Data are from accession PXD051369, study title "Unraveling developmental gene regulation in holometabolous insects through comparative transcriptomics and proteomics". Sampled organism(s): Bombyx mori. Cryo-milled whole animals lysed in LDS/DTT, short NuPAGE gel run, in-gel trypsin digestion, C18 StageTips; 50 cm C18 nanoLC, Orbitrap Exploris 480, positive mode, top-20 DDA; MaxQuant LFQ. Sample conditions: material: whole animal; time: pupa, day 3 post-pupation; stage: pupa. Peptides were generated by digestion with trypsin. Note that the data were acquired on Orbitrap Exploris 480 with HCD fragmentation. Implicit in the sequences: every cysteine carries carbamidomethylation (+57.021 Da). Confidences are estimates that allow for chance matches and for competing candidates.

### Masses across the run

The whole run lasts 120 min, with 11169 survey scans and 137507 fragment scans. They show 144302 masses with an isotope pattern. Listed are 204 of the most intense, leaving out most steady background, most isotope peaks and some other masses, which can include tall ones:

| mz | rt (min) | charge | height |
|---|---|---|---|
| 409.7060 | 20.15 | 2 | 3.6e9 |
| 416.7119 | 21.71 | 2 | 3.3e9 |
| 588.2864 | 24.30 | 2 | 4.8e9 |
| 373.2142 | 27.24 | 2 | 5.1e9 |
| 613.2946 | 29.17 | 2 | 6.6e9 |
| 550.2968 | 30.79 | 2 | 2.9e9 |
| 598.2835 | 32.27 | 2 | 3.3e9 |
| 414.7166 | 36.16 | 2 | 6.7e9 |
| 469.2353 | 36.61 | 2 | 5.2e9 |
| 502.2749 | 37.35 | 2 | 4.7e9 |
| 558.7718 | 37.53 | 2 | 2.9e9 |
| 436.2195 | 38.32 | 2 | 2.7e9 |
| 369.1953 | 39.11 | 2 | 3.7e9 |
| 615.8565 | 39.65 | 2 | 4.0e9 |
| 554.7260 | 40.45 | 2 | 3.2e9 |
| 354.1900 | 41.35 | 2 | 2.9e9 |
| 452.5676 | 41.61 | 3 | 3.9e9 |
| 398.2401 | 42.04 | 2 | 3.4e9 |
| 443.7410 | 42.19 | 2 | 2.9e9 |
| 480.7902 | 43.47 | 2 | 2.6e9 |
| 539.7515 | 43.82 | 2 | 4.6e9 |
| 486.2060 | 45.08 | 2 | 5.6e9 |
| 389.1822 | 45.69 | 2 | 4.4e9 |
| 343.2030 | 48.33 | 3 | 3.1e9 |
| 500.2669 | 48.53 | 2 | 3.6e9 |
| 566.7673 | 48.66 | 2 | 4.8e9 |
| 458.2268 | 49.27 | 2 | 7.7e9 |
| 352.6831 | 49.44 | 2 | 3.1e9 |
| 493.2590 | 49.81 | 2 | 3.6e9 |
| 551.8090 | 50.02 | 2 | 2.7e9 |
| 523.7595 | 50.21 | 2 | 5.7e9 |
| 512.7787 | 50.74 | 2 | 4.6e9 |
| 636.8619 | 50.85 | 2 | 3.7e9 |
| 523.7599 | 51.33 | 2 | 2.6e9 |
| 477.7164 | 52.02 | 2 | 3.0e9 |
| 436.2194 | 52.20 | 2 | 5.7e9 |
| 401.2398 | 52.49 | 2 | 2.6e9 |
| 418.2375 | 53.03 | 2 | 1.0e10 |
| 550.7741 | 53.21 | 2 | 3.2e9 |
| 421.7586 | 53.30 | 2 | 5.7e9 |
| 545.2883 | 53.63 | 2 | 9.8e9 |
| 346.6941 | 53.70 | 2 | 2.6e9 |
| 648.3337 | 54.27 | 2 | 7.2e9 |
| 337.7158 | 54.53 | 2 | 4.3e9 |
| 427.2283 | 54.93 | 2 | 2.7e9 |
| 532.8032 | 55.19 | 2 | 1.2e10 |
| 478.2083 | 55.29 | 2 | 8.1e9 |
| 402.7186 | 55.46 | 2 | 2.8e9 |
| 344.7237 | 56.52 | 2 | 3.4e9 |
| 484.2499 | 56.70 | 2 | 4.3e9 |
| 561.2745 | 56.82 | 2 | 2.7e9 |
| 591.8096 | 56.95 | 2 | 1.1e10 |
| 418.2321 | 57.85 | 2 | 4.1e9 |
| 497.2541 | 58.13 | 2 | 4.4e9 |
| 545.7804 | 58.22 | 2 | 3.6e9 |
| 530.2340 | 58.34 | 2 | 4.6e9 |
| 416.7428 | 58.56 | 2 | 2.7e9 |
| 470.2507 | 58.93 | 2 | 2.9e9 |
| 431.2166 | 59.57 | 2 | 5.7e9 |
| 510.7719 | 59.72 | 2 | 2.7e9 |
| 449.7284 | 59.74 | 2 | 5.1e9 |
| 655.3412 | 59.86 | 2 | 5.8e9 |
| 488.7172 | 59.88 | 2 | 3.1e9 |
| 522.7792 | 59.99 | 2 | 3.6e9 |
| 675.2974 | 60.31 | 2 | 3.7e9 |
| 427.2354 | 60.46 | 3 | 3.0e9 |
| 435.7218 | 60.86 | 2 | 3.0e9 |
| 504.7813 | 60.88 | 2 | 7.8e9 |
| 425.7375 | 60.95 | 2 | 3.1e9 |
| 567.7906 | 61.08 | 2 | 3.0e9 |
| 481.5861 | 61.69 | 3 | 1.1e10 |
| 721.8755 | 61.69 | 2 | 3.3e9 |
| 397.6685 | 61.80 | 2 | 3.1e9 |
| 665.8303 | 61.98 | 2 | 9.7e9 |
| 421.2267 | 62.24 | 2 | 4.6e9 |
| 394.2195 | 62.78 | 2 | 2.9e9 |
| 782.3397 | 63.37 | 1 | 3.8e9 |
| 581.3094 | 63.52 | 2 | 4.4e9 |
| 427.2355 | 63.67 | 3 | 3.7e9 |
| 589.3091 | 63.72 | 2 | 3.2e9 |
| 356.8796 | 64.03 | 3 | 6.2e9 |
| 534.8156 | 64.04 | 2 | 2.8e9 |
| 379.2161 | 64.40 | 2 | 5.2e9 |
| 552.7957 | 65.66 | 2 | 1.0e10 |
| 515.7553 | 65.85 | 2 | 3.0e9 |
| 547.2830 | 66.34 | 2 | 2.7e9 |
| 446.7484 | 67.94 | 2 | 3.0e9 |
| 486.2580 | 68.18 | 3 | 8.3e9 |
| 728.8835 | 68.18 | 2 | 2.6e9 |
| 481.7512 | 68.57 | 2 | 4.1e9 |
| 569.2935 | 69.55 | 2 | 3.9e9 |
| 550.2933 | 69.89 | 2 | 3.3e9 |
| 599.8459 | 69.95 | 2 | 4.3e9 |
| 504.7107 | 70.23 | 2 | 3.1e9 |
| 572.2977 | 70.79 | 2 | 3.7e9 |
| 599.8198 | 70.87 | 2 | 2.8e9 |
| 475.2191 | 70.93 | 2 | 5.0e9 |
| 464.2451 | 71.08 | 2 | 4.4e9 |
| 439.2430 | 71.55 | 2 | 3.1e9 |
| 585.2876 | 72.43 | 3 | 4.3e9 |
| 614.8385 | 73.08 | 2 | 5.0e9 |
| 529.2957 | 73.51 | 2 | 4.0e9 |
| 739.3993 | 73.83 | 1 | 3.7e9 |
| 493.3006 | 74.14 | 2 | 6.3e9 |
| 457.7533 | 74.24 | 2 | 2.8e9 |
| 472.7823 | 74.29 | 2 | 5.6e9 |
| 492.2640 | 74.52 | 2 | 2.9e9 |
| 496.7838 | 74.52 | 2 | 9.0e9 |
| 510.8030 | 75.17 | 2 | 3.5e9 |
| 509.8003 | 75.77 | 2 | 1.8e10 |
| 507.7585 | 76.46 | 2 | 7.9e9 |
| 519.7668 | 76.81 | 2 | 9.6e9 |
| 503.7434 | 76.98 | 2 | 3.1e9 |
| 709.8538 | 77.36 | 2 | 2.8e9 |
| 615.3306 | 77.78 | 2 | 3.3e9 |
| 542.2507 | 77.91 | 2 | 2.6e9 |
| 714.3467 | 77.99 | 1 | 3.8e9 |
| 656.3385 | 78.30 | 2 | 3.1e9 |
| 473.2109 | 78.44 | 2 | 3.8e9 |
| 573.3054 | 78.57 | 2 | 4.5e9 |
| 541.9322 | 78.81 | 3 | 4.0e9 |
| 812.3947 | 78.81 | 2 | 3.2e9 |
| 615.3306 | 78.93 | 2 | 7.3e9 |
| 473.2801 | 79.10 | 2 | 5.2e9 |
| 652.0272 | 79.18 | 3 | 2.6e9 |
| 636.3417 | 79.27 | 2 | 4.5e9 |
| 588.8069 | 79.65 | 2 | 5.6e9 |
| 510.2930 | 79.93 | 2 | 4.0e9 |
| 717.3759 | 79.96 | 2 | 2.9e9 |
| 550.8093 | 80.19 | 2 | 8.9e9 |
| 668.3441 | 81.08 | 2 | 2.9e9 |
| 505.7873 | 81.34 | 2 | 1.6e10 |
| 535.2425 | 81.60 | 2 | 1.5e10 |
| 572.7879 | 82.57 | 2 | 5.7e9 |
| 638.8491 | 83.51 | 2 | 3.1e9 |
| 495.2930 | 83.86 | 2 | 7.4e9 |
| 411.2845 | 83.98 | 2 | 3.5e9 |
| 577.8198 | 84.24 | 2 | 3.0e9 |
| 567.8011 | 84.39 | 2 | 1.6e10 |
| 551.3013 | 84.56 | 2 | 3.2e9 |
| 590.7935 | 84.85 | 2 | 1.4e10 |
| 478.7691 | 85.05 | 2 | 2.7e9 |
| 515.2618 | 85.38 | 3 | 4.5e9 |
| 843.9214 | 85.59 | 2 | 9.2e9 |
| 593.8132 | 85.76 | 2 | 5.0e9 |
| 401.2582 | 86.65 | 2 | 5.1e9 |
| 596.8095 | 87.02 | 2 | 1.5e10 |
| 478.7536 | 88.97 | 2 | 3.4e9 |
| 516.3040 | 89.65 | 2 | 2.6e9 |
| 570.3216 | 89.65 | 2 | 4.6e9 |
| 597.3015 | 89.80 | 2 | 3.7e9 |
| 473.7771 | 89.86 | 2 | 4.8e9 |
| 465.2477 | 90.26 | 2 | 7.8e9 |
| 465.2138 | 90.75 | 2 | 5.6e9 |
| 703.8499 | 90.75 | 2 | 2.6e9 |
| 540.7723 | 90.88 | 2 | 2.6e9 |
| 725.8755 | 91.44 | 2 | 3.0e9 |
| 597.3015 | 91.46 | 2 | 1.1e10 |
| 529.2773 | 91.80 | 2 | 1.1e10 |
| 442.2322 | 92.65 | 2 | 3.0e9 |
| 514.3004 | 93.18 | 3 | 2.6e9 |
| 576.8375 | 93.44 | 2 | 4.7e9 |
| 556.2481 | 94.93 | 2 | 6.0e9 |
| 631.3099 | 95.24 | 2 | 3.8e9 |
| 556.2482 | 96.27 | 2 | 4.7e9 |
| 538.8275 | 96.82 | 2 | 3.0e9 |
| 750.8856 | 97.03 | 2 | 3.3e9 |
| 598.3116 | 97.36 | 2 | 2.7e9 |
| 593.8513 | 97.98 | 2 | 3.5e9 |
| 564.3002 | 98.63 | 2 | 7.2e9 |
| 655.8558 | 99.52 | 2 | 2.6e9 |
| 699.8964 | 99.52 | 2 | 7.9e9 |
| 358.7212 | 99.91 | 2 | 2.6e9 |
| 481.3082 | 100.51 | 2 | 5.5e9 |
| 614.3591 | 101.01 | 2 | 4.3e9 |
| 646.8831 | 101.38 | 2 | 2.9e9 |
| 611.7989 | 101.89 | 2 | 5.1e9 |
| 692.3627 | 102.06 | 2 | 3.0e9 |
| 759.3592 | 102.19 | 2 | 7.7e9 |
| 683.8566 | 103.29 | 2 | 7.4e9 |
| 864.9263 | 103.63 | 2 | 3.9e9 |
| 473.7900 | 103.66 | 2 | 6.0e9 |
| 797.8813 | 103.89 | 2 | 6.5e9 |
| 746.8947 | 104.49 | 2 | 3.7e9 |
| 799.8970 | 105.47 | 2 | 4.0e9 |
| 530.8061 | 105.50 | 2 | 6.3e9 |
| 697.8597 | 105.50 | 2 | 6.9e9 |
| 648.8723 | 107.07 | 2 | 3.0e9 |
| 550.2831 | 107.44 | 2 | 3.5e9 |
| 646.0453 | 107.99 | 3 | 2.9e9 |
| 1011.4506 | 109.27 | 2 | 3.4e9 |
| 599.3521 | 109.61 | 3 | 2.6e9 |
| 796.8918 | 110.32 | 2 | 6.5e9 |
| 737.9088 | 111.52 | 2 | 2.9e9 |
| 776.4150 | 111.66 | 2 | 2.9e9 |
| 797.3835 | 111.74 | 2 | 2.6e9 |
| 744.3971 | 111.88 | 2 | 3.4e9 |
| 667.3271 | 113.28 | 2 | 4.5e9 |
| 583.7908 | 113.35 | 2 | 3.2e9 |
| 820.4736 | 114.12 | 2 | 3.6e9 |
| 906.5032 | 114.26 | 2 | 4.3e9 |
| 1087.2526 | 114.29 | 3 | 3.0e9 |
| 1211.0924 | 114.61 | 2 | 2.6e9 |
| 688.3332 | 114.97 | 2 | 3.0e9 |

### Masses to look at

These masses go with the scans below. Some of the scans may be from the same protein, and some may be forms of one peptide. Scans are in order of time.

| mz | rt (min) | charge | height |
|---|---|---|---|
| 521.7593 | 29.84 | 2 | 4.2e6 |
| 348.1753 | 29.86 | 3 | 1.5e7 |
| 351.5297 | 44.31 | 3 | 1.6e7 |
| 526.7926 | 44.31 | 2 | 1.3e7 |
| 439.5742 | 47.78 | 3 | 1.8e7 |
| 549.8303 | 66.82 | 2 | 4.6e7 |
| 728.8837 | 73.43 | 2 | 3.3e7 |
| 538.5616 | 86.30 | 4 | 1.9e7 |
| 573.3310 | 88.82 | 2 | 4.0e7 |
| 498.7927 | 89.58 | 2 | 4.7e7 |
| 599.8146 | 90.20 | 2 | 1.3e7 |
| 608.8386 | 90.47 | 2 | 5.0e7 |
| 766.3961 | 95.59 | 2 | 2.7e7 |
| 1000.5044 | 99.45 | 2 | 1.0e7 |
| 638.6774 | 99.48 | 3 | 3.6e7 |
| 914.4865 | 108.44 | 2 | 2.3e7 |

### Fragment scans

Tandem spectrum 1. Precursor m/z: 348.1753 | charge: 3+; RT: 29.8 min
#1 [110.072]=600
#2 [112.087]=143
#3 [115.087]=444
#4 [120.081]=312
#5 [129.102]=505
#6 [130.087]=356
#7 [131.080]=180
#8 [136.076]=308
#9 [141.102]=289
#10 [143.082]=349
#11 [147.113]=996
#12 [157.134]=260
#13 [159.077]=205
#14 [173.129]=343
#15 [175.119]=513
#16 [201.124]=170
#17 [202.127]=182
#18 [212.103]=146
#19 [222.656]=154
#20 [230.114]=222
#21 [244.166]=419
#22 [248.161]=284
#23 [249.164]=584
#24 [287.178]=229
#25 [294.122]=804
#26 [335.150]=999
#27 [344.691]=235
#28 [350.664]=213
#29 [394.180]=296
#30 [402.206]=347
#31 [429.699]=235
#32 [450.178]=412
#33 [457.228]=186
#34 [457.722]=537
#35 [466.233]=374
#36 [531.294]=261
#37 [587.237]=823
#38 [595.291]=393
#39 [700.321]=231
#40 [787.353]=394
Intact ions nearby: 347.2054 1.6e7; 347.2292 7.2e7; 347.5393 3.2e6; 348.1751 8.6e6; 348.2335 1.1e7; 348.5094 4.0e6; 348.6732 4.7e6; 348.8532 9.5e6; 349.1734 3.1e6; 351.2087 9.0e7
Leading candidate: IAASLHDCR (prob. 99%)
Protein: TIR domain-containing protein (A0A8R2LZY2)
Ions assigned:
110.072: immonium H
112.087: immonium R-NH3
157.134: a2
175.119: y1
212.103: internal AAS-H2O
230.114: internal AAS
294.122: y4^2+
335.150: y2
350.664: y5^2+
394.180: y6^2+
429.699: y7^2+
450.178: y3
587.237: y4
700.321: y5
787.353: y6

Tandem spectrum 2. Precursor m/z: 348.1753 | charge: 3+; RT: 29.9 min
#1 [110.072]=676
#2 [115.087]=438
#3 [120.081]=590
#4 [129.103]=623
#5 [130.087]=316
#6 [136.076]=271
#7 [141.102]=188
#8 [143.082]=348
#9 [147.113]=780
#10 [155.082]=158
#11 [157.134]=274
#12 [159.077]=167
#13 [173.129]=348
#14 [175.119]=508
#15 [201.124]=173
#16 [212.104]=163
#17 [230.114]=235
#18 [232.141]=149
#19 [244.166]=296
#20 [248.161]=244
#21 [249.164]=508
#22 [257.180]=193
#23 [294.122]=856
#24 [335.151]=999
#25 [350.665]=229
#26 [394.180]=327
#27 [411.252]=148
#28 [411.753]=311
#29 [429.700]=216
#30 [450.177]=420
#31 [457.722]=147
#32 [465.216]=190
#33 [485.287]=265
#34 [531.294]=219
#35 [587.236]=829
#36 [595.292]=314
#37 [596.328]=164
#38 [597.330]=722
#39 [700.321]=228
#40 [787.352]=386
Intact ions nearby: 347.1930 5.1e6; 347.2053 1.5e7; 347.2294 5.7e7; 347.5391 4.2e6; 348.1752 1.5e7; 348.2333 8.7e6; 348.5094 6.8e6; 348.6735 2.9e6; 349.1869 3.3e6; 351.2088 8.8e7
Same precursor as scan 1 and at about the same time. Recurring here: that scan's y3, y4, y4^2+, y5, y5^2+, y6, y6^2+ and y7^2+.
Leading candidate: IAASLHDCR (prob. 99%)
Protein: TIR domain-containing protein (A0A8R2LZY2)
Ions assigned:
110.072: immonium H
115.087: internal AA-CO
143.082: internal AA
157.134: a2
159.077: internal AS
173.129: internal SL-CO
175.119: y1
201.124: internal SL
212.104: internal AAS-H2O
230.114: internal AAS
294.122: y4^2+
335.151: y2
350.665: y5^2+
394.180: y6^2+
429.700: y7^2+
450.177: y3
465.216: y8^2+
587.236: y4
700.321: y5
787.352: y6

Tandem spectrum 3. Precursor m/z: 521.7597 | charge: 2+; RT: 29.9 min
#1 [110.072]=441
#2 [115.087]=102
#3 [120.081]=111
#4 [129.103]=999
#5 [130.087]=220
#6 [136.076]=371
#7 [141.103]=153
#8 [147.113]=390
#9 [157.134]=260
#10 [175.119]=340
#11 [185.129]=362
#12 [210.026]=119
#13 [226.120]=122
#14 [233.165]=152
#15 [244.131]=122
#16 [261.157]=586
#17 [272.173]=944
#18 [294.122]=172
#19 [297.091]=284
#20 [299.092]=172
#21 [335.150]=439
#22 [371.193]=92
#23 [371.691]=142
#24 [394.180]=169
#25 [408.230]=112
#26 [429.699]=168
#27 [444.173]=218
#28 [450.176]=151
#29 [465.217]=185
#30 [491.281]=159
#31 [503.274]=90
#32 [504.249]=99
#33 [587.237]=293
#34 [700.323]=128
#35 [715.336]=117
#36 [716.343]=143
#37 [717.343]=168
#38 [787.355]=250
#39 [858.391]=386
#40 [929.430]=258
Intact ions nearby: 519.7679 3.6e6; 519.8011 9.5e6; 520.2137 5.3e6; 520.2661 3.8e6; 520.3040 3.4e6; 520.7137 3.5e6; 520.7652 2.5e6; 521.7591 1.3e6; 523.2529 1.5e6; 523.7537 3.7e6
Same neutral mass as scan 1, at another charge and at about the same time. Shared peaks include scan 1's y2, y3, y4, y4^2+, y5, y6, y6^2+ and y7^2+.
Leading candidate: IAASLHDCR (prob. 99%)
Protein: TIR domain-containing protein (A0A8R2LZY2)
Ions assigned:
110.072: immonium H
157.134: a2
175.119: y1
185.129: b2
294.122: y4^2+
335.150: y2
394.180: y6^2+
429.699: y7^2+
450.176: y3
465.217: y8^2+
587.237: y4
700.323: y5
787.355: y6
858.391: y7
929.430: y8

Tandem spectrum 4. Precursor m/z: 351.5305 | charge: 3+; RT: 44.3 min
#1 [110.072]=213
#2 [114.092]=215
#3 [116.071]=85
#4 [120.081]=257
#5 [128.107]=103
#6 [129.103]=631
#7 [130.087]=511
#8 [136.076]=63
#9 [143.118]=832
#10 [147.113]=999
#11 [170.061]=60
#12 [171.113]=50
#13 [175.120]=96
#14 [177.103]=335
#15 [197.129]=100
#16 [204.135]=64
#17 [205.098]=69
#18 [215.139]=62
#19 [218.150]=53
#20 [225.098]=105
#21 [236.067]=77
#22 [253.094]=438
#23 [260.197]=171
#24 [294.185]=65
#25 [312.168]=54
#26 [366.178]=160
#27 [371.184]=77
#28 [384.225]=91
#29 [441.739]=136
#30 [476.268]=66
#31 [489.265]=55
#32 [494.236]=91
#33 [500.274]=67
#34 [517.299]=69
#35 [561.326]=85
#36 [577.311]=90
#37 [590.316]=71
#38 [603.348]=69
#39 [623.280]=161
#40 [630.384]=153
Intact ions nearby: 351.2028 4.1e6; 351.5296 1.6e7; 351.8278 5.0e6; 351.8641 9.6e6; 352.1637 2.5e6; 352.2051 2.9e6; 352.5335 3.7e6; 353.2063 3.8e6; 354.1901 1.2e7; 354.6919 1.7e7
Leading candidate: GLDHIQEIK (prob. 99%)
Protein: TIR domain-containing protein (A0A8R2LZY2)
Ions assigned:
110.072: immonium H
129.103: y1-H2O
130.087: y1-NH3
143.118: a2
147.113: y1
171.113: b2
225.098: internal DH-CO
253.094: internal DH
260.197: y2
366.178: internal LDH
384.225: y6^2+
441.739: y7^2+
494.236: internal DHIQ
500.274: y4-NH3
517.299: y4
630.384: y5

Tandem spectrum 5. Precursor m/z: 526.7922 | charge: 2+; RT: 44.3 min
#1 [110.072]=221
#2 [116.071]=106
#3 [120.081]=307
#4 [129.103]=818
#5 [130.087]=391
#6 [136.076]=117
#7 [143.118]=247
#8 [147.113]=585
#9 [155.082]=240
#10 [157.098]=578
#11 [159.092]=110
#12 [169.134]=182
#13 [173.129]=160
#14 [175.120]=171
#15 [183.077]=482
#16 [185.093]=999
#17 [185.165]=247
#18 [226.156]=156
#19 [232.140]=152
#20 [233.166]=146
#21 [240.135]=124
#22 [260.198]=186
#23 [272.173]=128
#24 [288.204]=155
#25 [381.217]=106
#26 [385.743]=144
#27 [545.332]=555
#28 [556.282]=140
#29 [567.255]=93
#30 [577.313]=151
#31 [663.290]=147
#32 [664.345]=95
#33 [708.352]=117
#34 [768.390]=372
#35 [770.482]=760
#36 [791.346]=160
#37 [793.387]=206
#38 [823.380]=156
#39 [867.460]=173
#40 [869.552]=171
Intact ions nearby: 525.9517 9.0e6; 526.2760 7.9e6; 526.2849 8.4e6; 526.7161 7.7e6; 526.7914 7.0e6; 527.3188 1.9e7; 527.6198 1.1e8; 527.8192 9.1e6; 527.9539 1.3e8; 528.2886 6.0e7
Leading candidate: GLDHIQEIK (prob. 90%)
Protein: TIR domain-containing protein (A0A8R2LZY2)
Ions assigned:
110.072: immonium H
129.103: y1-H2O
130.087: y1-NH3
143.118: a2
147.113: y1
260.198: y2
664.345: b6
793.387: b7

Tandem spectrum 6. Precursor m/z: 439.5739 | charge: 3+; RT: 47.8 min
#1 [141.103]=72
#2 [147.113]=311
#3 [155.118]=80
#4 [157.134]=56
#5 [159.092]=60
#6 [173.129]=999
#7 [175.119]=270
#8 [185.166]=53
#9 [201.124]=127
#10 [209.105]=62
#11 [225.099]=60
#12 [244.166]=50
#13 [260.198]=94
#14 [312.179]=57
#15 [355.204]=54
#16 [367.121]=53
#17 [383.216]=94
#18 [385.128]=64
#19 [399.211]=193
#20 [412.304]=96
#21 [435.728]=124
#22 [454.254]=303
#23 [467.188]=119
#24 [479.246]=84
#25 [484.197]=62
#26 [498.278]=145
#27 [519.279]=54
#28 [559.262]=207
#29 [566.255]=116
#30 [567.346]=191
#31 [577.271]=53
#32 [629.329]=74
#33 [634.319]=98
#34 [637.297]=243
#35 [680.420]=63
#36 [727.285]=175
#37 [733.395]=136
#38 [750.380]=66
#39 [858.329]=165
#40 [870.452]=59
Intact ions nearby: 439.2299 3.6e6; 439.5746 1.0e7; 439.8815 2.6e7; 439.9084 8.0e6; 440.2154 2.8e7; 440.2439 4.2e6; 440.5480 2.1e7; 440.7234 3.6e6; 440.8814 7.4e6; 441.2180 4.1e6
Leading candidate: HAEEVALLAAHR (prob. 99%)
Protein: TIR domain-containing protein (A0A8R2LZY2)
Ions assigned:
175.119: y1
209.105: b2
312.179: y2
383.216: y3
454.254: y4
467.188: b4
566.255: b5
637.297: b6
680.420: y6
750.380: b7

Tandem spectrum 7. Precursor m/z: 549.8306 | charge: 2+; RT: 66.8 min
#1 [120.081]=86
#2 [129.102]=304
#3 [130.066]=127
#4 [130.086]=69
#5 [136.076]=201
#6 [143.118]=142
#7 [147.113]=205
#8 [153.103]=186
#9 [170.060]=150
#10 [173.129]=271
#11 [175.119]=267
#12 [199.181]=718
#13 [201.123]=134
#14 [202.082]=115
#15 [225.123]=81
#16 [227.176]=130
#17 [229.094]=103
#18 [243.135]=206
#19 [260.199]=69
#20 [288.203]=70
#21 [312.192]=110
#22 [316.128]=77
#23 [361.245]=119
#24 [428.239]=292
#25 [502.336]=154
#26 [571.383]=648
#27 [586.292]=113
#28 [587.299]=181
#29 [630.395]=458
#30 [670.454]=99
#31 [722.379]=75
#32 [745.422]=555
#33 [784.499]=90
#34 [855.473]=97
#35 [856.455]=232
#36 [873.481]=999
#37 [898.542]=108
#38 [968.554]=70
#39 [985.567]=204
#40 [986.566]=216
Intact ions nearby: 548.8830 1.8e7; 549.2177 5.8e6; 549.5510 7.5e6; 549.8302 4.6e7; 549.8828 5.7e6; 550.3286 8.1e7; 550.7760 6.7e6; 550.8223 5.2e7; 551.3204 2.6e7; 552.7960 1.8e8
Leading candidate: ISNNVPLTLK (prob. 99%)
Protein: TIR domain-containing protein (A0A8R2LZY2)
Ions assigned:
129.102: y1-H2O
130.086: y1-NH3
147.113: y1
173.129: a2
201.123: b2
260.199: y2
312.192: internal PLT
316.128: internal SNN
361.245: y3
571.383: y5
670.454: y6
784.499: y7
898.542: y8
968.554: y9-NH3
985.567: y9
Likely interfering peptide: IIQDGATLLR (2+, m/z 550.33): y1 175.119, b2 227.176, y2 288.203, y4 502.336, y6 630.395, y7 745.422, y8 873.481, y9 986.566

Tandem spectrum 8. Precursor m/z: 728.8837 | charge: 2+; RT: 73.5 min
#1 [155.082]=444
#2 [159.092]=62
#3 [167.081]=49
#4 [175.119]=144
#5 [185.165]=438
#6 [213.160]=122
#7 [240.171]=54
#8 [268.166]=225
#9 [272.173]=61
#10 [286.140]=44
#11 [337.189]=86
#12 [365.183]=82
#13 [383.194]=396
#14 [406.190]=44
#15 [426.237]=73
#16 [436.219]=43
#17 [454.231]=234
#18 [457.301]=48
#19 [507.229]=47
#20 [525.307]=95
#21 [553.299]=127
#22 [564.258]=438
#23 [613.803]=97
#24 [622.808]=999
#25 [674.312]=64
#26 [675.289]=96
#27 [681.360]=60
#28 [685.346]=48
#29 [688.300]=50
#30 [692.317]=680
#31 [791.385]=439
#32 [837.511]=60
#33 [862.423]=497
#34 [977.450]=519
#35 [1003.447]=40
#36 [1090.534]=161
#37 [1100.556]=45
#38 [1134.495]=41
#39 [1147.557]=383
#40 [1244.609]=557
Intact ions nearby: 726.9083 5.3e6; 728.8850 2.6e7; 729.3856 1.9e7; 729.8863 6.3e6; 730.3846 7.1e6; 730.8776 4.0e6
Leading candidate: LVPGLDAVQGTCAR (prob. 99%)
Protein: TIR domain-containing protein (A0A8R2LZY2)
Ions assigned:
155.082: internal PG
175.119: y1
185.165: a2
213.160: b2
268.166: internal PGL
286.140: internal GLD
383.194: internal PGLD
406.190: y3
454.231: internal PGLDA
553.299: internal PGLDAV
564.258: y5
613.803: y12-H2O^2+
622.808: y12^2+
674.312: y6-H2O
675.289: y6-NH3
692.317: y6
791.385: y7
862.423: y8
977.450: y9
1090.534: y10
1147.557: y11
1244.609: y12

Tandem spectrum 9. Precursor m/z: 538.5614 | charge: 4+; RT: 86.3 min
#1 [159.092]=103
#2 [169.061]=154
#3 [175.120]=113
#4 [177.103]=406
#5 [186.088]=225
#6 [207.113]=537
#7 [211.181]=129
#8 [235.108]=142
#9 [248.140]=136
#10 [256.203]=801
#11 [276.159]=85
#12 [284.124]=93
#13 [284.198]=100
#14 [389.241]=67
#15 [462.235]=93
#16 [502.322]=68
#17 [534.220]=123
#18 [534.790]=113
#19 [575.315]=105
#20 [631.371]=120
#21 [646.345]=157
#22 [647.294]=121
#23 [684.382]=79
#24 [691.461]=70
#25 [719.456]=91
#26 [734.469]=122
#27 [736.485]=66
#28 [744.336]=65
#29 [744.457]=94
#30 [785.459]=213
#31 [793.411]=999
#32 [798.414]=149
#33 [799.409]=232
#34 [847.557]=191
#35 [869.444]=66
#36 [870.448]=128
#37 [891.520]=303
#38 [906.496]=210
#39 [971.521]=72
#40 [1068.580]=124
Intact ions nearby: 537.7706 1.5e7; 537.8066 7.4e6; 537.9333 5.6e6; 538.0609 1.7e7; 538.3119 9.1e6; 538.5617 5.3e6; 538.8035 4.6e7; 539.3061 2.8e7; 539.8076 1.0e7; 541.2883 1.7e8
Leading candidate: AYLAARPPLKPADPLLWEK selected as M+2 (prob. 90%)
Protein: TIR domain-containing protein (A0A8R2LZY2)
Ions assigned:
159.092: immonium W
207.113: a2
235.108: b2
276.159: y2
284.124: internal PAD
462.235: y3
534.790: y9^2+
575.315: y4
785.459: y6
971.521: y8
1068.580: y9

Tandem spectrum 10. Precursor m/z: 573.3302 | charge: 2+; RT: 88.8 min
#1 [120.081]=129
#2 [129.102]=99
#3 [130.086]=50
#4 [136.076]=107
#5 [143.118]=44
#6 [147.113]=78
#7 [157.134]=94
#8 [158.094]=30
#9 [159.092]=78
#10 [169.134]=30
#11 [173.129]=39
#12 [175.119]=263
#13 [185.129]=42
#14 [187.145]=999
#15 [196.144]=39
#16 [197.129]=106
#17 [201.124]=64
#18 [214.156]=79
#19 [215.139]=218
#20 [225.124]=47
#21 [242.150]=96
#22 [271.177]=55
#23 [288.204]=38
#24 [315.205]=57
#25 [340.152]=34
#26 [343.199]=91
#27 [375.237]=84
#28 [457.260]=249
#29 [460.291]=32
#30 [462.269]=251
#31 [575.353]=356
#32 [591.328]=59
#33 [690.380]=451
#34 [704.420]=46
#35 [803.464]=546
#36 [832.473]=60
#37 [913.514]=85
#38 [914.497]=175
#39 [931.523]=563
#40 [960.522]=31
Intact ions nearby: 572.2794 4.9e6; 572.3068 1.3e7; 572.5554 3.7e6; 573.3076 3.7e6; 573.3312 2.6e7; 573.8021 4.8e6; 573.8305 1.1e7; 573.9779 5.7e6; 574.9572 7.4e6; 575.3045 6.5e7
Leading candidate: TLQLDLSSIR (prob. 99%)
Protein: TIR domain-containing protein (A0A8R2LZY2)
Ions assigned:
158.094: y1-NH3
173.129: internal LS-CO
175.119: y1
187.145: a2
197.129: b2-H2O
201.124: internal LS
214.156: internal LQ-CO
215.139: b2
242.150: internal LQ
271.177: y2-NH3
288.204: y2
315.205: a3
343.199: b3
375.237: y3
457.260: y8-H2O^2+
462.269: y4
575.353: y5
690.380: y6
803.464: y7
913.514: y8-H2O
914.497: y8-NH3
931.523: y8

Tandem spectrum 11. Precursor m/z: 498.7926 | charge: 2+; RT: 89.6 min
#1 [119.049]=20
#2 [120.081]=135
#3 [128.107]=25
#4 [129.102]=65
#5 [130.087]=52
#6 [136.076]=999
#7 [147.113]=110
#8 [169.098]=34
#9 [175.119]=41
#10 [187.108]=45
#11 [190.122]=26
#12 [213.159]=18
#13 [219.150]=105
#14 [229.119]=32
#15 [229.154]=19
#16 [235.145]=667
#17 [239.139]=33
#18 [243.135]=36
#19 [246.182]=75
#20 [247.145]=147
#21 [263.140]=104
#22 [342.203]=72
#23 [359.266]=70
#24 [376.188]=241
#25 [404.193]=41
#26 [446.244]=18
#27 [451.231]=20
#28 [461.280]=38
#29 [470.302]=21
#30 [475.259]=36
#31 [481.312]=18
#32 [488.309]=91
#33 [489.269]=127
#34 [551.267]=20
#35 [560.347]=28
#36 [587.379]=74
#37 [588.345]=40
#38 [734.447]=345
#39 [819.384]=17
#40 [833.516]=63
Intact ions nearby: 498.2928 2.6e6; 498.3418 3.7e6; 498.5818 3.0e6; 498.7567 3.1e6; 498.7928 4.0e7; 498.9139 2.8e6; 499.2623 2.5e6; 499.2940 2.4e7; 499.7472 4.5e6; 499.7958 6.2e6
Leading candidate: YVFVELVK (prob. 99%)
Protein: TIR domain-containing protein (A0A8R2LZY2)
Ions assigned:
120.081: immonium F
129.102: y1-H2O
130.087: y1-NH3
136.076: immonium Y
147.113: y1
213.159: internal LV
219.150: internal VF-CO
229.119: internal VE
229.154: y2-NH3
235.145: a2
243.135: internal EL
246.182: y2
247.145: internal VF
263.140: b2
342.203: internal VEL
359.266: y3
376.188: internal FVE
470.302: y4-H2O
475.259: internal VFVE
488.309: y4
489.269: internal FVEL
587.379: y5
734.447: y6
833.516: y7

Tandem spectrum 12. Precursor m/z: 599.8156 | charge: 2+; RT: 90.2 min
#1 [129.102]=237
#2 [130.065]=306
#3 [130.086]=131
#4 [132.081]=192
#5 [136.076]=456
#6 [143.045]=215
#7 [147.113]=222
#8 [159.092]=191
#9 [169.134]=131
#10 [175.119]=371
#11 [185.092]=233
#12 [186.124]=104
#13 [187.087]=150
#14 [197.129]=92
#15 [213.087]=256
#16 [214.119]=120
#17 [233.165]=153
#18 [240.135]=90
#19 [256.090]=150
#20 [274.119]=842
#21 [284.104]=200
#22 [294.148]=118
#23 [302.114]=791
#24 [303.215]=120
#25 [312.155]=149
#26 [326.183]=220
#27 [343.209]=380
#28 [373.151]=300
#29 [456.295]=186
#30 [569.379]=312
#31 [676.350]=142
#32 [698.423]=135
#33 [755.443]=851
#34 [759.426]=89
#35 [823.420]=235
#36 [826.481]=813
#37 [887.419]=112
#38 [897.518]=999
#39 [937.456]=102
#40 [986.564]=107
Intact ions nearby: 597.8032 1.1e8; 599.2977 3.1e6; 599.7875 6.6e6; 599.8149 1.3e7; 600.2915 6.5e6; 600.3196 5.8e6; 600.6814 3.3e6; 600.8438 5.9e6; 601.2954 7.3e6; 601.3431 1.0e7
Leading candidate: DWAAGELLPAR (prob. 99%)
Protein: TIR domain-containing protein (A0A8R2LZY2)
Ions assigned:
159.092: immonium W
175.119: y1
274.119: a2
284.104: b2-H2O
302.114: b2
326.183: y3-NH3
343.209: y3
373.151: b3
456.295: y4
569.379: y5
698.423: y6
755.443: y7
826.481: y8
897.518: y9

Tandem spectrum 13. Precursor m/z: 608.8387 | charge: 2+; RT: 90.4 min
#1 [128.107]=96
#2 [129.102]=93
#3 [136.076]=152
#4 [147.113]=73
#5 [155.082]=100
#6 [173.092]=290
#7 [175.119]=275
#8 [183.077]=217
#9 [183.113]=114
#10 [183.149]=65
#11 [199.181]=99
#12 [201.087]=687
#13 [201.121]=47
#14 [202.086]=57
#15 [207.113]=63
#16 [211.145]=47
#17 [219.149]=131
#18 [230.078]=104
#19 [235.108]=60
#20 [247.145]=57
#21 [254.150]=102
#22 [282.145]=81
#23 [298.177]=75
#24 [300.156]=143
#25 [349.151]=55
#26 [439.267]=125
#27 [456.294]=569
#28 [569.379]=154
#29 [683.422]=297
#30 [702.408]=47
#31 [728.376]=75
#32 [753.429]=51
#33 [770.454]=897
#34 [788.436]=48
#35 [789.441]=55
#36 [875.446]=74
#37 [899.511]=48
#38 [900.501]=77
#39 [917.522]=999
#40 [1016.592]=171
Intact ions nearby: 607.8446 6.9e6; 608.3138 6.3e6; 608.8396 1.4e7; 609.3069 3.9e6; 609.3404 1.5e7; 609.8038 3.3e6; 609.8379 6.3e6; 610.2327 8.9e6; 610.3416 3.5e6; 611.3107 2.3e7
Leading candidate: EAVFSNLPALR (prob. 99%)
Protein: TIR domain-containing protein (A0A8R2LZY2)
Ions assigned:
173.092: a2
175.119: y1
183.077: b2-H2O
183.149: internal LP-CO
201.087: b2
207.113: internal FS-CO
211.145: internal LP
219.149: internal VF-CO
235.108: internal FS
247.145: internal VF
282.145: b3-H2O
300.156: b3
349.151: internal FSN
439.267: y4-NH3
456.294: y4
569.379: y5
683.422: y6
753.429: y7-NH3
770.454: y7
899.511: y8-H2O
900.501: y8-NH3
917.522: y8
1016.592: y9

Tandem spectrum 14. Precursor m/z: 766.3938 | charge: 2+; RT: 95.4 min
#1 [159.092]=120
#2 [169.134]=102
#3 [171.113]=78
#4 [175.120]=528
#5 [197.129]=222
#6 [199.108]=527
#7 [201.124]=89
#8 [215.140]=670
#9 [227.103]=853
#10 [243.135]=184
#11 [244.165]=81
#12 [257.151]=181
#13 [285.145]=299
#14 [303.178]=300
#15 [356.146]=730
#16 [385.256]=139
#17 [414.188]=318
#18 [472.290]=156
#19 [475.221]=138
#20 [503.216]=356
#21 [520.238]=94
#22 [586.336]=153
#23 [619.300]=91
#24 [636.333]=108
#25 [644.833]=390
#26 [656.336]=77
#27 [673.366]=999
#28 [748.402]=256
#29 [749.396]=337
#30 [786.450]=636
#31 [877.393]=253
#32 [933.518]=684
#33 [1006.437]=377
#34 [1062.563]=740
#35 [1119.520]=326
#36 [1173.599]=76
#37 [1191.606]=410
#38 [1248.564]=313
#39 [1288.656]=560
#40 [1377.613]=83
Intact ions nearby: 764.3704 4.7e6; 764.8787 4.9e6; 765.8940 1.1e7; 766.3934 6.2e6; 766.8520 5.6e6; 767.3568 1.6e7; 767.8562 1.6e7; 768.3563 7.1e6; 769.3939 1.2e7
Leading candidate: ELPEEFISNSPLR selected as M+1 (prob. 99%)
Protein: TIR domain-containing protein (A0A8R2LZY2)
Ions assigned:
175.120: y1
199.108: internal PE-CO
201.124: internal IS
215.140: a2
227.103: internal PE
243.135: b2
356.146: internal PEE
385.256: y3
472.290: y4
503.216: internal PEEF
586.336: y5
644.833: y11^2+
656.336: y6-NH3
673.366: y6
786.450: y7
933.518: y8
1062.563: y9
1173.599: y10-H2O
1191.606: y10
1288.656: y11

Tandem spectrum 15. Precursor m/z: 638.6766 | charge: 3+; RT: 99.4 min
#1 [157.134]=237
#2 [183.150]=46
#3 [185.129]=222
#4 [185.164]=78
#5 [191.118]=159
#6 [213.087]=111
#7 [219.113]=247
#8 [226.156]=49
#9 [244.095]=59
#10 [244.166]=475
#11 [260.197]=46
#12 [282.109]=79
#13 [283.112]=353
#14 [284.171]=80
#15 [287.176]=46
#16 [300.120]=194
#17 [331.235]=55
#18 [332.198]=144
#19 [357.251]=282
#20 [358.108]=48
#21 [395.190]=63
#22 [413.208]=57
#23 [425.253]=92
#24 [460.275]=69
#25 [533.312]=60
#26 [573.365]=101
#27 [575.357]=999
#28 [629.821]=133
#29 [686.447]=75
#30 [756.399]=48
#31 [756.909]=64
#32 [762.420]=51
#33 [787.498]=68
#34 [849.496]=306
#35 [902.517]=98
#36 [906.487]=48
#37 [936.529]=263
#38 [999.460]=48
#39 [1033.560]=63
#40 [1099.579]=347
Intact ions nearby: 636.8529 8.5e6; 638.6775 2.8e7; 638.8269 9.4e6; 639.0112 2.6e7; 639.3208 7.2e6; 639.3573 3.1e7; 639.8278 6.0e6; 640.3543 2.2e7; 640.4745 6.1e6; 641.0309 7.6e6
Leading candidate: LAFAPDSLYSPLNQLHK (prob. 90%)
Protein: TIR domain-containing protein (A0A8R2LZY2)
Ions assigned:
157.134: a2
185.129: b2
282.109: internal PDS-H2O
284.171: y2
300.120: internal PDS
332.198: b3
425.253: y7^2+
756.399: y13^2+
849.496: y7
936.529: y8
Likely interfering peptide: QDMDTLLEAIK (2+, m/z 638.83): b2 244.095, y2 260.197, y3 331.235, y4 460.275, y5 573.365, y6 686.447, y7 787.498, y8 902.517, y9 1033.560

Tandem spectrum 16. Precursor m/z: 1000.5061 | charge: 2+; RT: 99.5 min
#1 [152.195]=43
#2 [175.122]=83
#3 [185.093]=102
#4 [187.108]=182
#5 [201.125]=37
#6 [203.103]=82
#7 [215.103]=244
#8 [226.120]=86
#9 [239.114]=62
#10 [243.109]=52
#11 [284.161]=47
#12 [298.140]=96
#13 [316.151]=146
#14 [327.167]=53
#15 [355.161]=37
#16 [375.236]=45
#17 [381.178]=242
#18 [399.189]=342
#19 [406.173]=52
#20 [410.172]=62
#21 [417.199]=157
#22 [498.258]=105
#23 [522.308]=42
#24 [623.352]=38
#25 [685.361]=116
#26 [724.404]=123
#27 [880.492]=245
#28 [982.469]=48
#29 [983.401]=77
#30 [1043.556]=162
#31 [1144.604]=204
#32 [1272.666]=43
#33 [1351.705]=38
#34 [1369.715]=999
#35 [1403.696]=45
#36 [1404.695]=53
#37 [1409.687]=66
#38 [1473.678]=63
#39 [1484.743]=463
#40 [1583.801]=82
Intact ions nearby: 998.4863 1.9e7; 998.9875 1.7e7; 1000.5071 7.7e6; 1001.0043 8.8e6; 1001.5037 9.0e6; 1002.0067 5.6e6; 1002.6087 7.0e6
Leading candidate: DVTTVDPQTYGVTTFSLR (prob. 99%)
Protein: TIR domain-containing protein (A0A8R2LZY2)
Ions assigned:
175.122: y1
185.093: internal TT-H2O
187.108: a2
201.125: internal VT
203.103: internal TT
215.103: b2
226.120: internal PQ
298.140: b3-H2O
316.151: b3
327.167: internal PQT
375.236: y3
399.189: b4-H2O
417.199: b4
498.258: b5-H2O
522.308: y4
623.352: y5
685.361: y12^2+
724.404: y6
880.492: y8
1043.556: y9
1144.604: y10
1272.666: y11
1351.705: y12-H2O
1369.715: y12
1484.743: y13
1583.801: y14

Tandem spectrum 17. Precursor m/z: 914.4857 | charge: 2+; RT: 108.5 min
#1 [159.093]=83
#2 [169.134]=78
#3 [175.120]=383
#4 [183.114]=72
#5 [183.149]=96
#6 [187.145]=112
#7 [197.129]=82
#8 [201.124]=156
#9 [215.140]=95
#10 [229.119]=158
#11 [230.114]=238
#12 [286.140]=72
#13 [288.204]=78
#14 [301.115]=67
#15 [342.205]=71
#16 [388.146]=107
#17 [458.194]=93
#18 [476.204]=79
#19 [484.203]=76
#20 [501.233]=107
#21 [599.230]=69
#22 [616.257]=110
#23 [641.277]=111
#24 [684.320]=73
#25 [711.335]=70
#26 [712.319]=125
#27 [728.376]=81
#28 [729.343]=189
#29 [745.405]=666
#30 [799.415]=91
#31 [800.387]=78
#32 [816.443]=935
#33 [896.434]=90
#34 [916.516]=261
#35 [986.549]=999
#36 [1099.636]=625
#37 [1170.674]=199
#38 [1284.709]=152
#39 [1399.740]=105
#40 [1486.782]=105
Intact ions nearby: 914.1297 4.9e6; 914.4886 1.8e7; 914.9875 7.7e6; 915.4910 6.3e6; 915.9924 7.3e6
Leading candidate: LDLSDNALAVAPSCLLR (prob. 99%)
Protein: TIR domain-containing protein (A0A8R2LZY2)
Ions assigned:
175.120: y1
201.124: a2
229.119: b2
288.204: y2
301.115: internal DNA
342.205: b3
388.146: internal SDNA
641.277: b6-NH3
711.335: b7-H2O
712.319: b7-NH3
728.376: y6-NH3
729.343: b7
745.405: y6
799.415: y7-NH3
816.443: y7
896.434: b9-NH3
986.549: y9
1099.636: y10
1170.674: y11
1284.709: y12
1399.740: y13
1486.782: y14

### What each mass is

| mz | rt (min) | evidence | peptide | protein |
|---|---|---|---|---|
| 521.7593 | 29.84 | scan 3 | IAASLHDCR | TIR domain-containing protein (A0A8R2LZY2) |
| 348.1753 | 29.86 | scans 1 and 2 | IAASLHDCR | TIR domain-containing protein (A0A8R2LZY2) |
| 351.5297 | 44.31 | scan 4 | GLDHIQEIK | TIR domain-containing protein (A0A8R2LZY2) |
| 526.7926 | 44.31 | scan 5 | GLDHIQEIK | TIR domain-containing protein (A0A8R2LZY2) |
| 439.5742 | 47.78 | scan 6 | HAEEVALLAAHR | TIR domain-containing protein (A0A8R2LZY2) |
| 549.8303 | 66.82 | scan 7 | ISNNVPLTLK | TIR domain-containing protein (A0A8R2LZY2) |
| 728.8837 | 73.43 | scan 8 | LVPGLDAVQGTCAR | TIR domain-containing protein (A0A8R2LZY2) |
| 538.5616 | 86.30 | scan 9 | AYLAARPPLKPADPLLWEK selected as M+2 | TIR domain-containing protein (A0A8R2LZY2) |
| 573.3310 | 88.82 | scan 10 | TLQLDLSSIR | TIR domain-containing protein (A0A8R2LZY2) |
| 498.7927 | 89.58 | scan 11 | YVFVELVK | TIR domain-containing protein (A0A8R2LZY2) |
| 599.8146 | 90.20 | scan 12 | DWAAGELLPAR | TIR domain-containing protein (A0A8R2LZY2) |
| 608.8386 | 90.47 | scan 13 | EAVFSNLPALR | TIR domain-containing protein (A0A8R2LZY2) |
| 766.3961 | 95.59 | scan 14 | ELPEEFISNSPLR selected as M+1 | TIR domain-containing protein (A0A8R2LZY2) |
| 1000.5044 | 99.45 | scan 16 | DVTTVDPQTYGVTTFSLR | TIR domain-containing protein (A0A8R2LZY2) |
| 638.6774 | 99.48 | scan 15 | LAFAPDSLYSPLNQLHK | TIR domain-containing protein (A0A8R2LZY2) |
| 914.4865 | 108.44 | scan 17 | LDLSDNALAVAPSCLLR | TIR domain-containing protein (A0A8R2LZY2) |

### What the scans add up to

- Scans 1, 2, 3, 4, 5, 6, 7, 8, 9, 10, 11, 12, 13, 14, 15, 16 and 17: 14 peptides of TIR domain-containing protein (A0A8R2LZY2). These scans cover residues 289-341, 446-462, 482-489, 605-636, 676-692, 710-721, 835-854 and 906-924 of its 968 residues.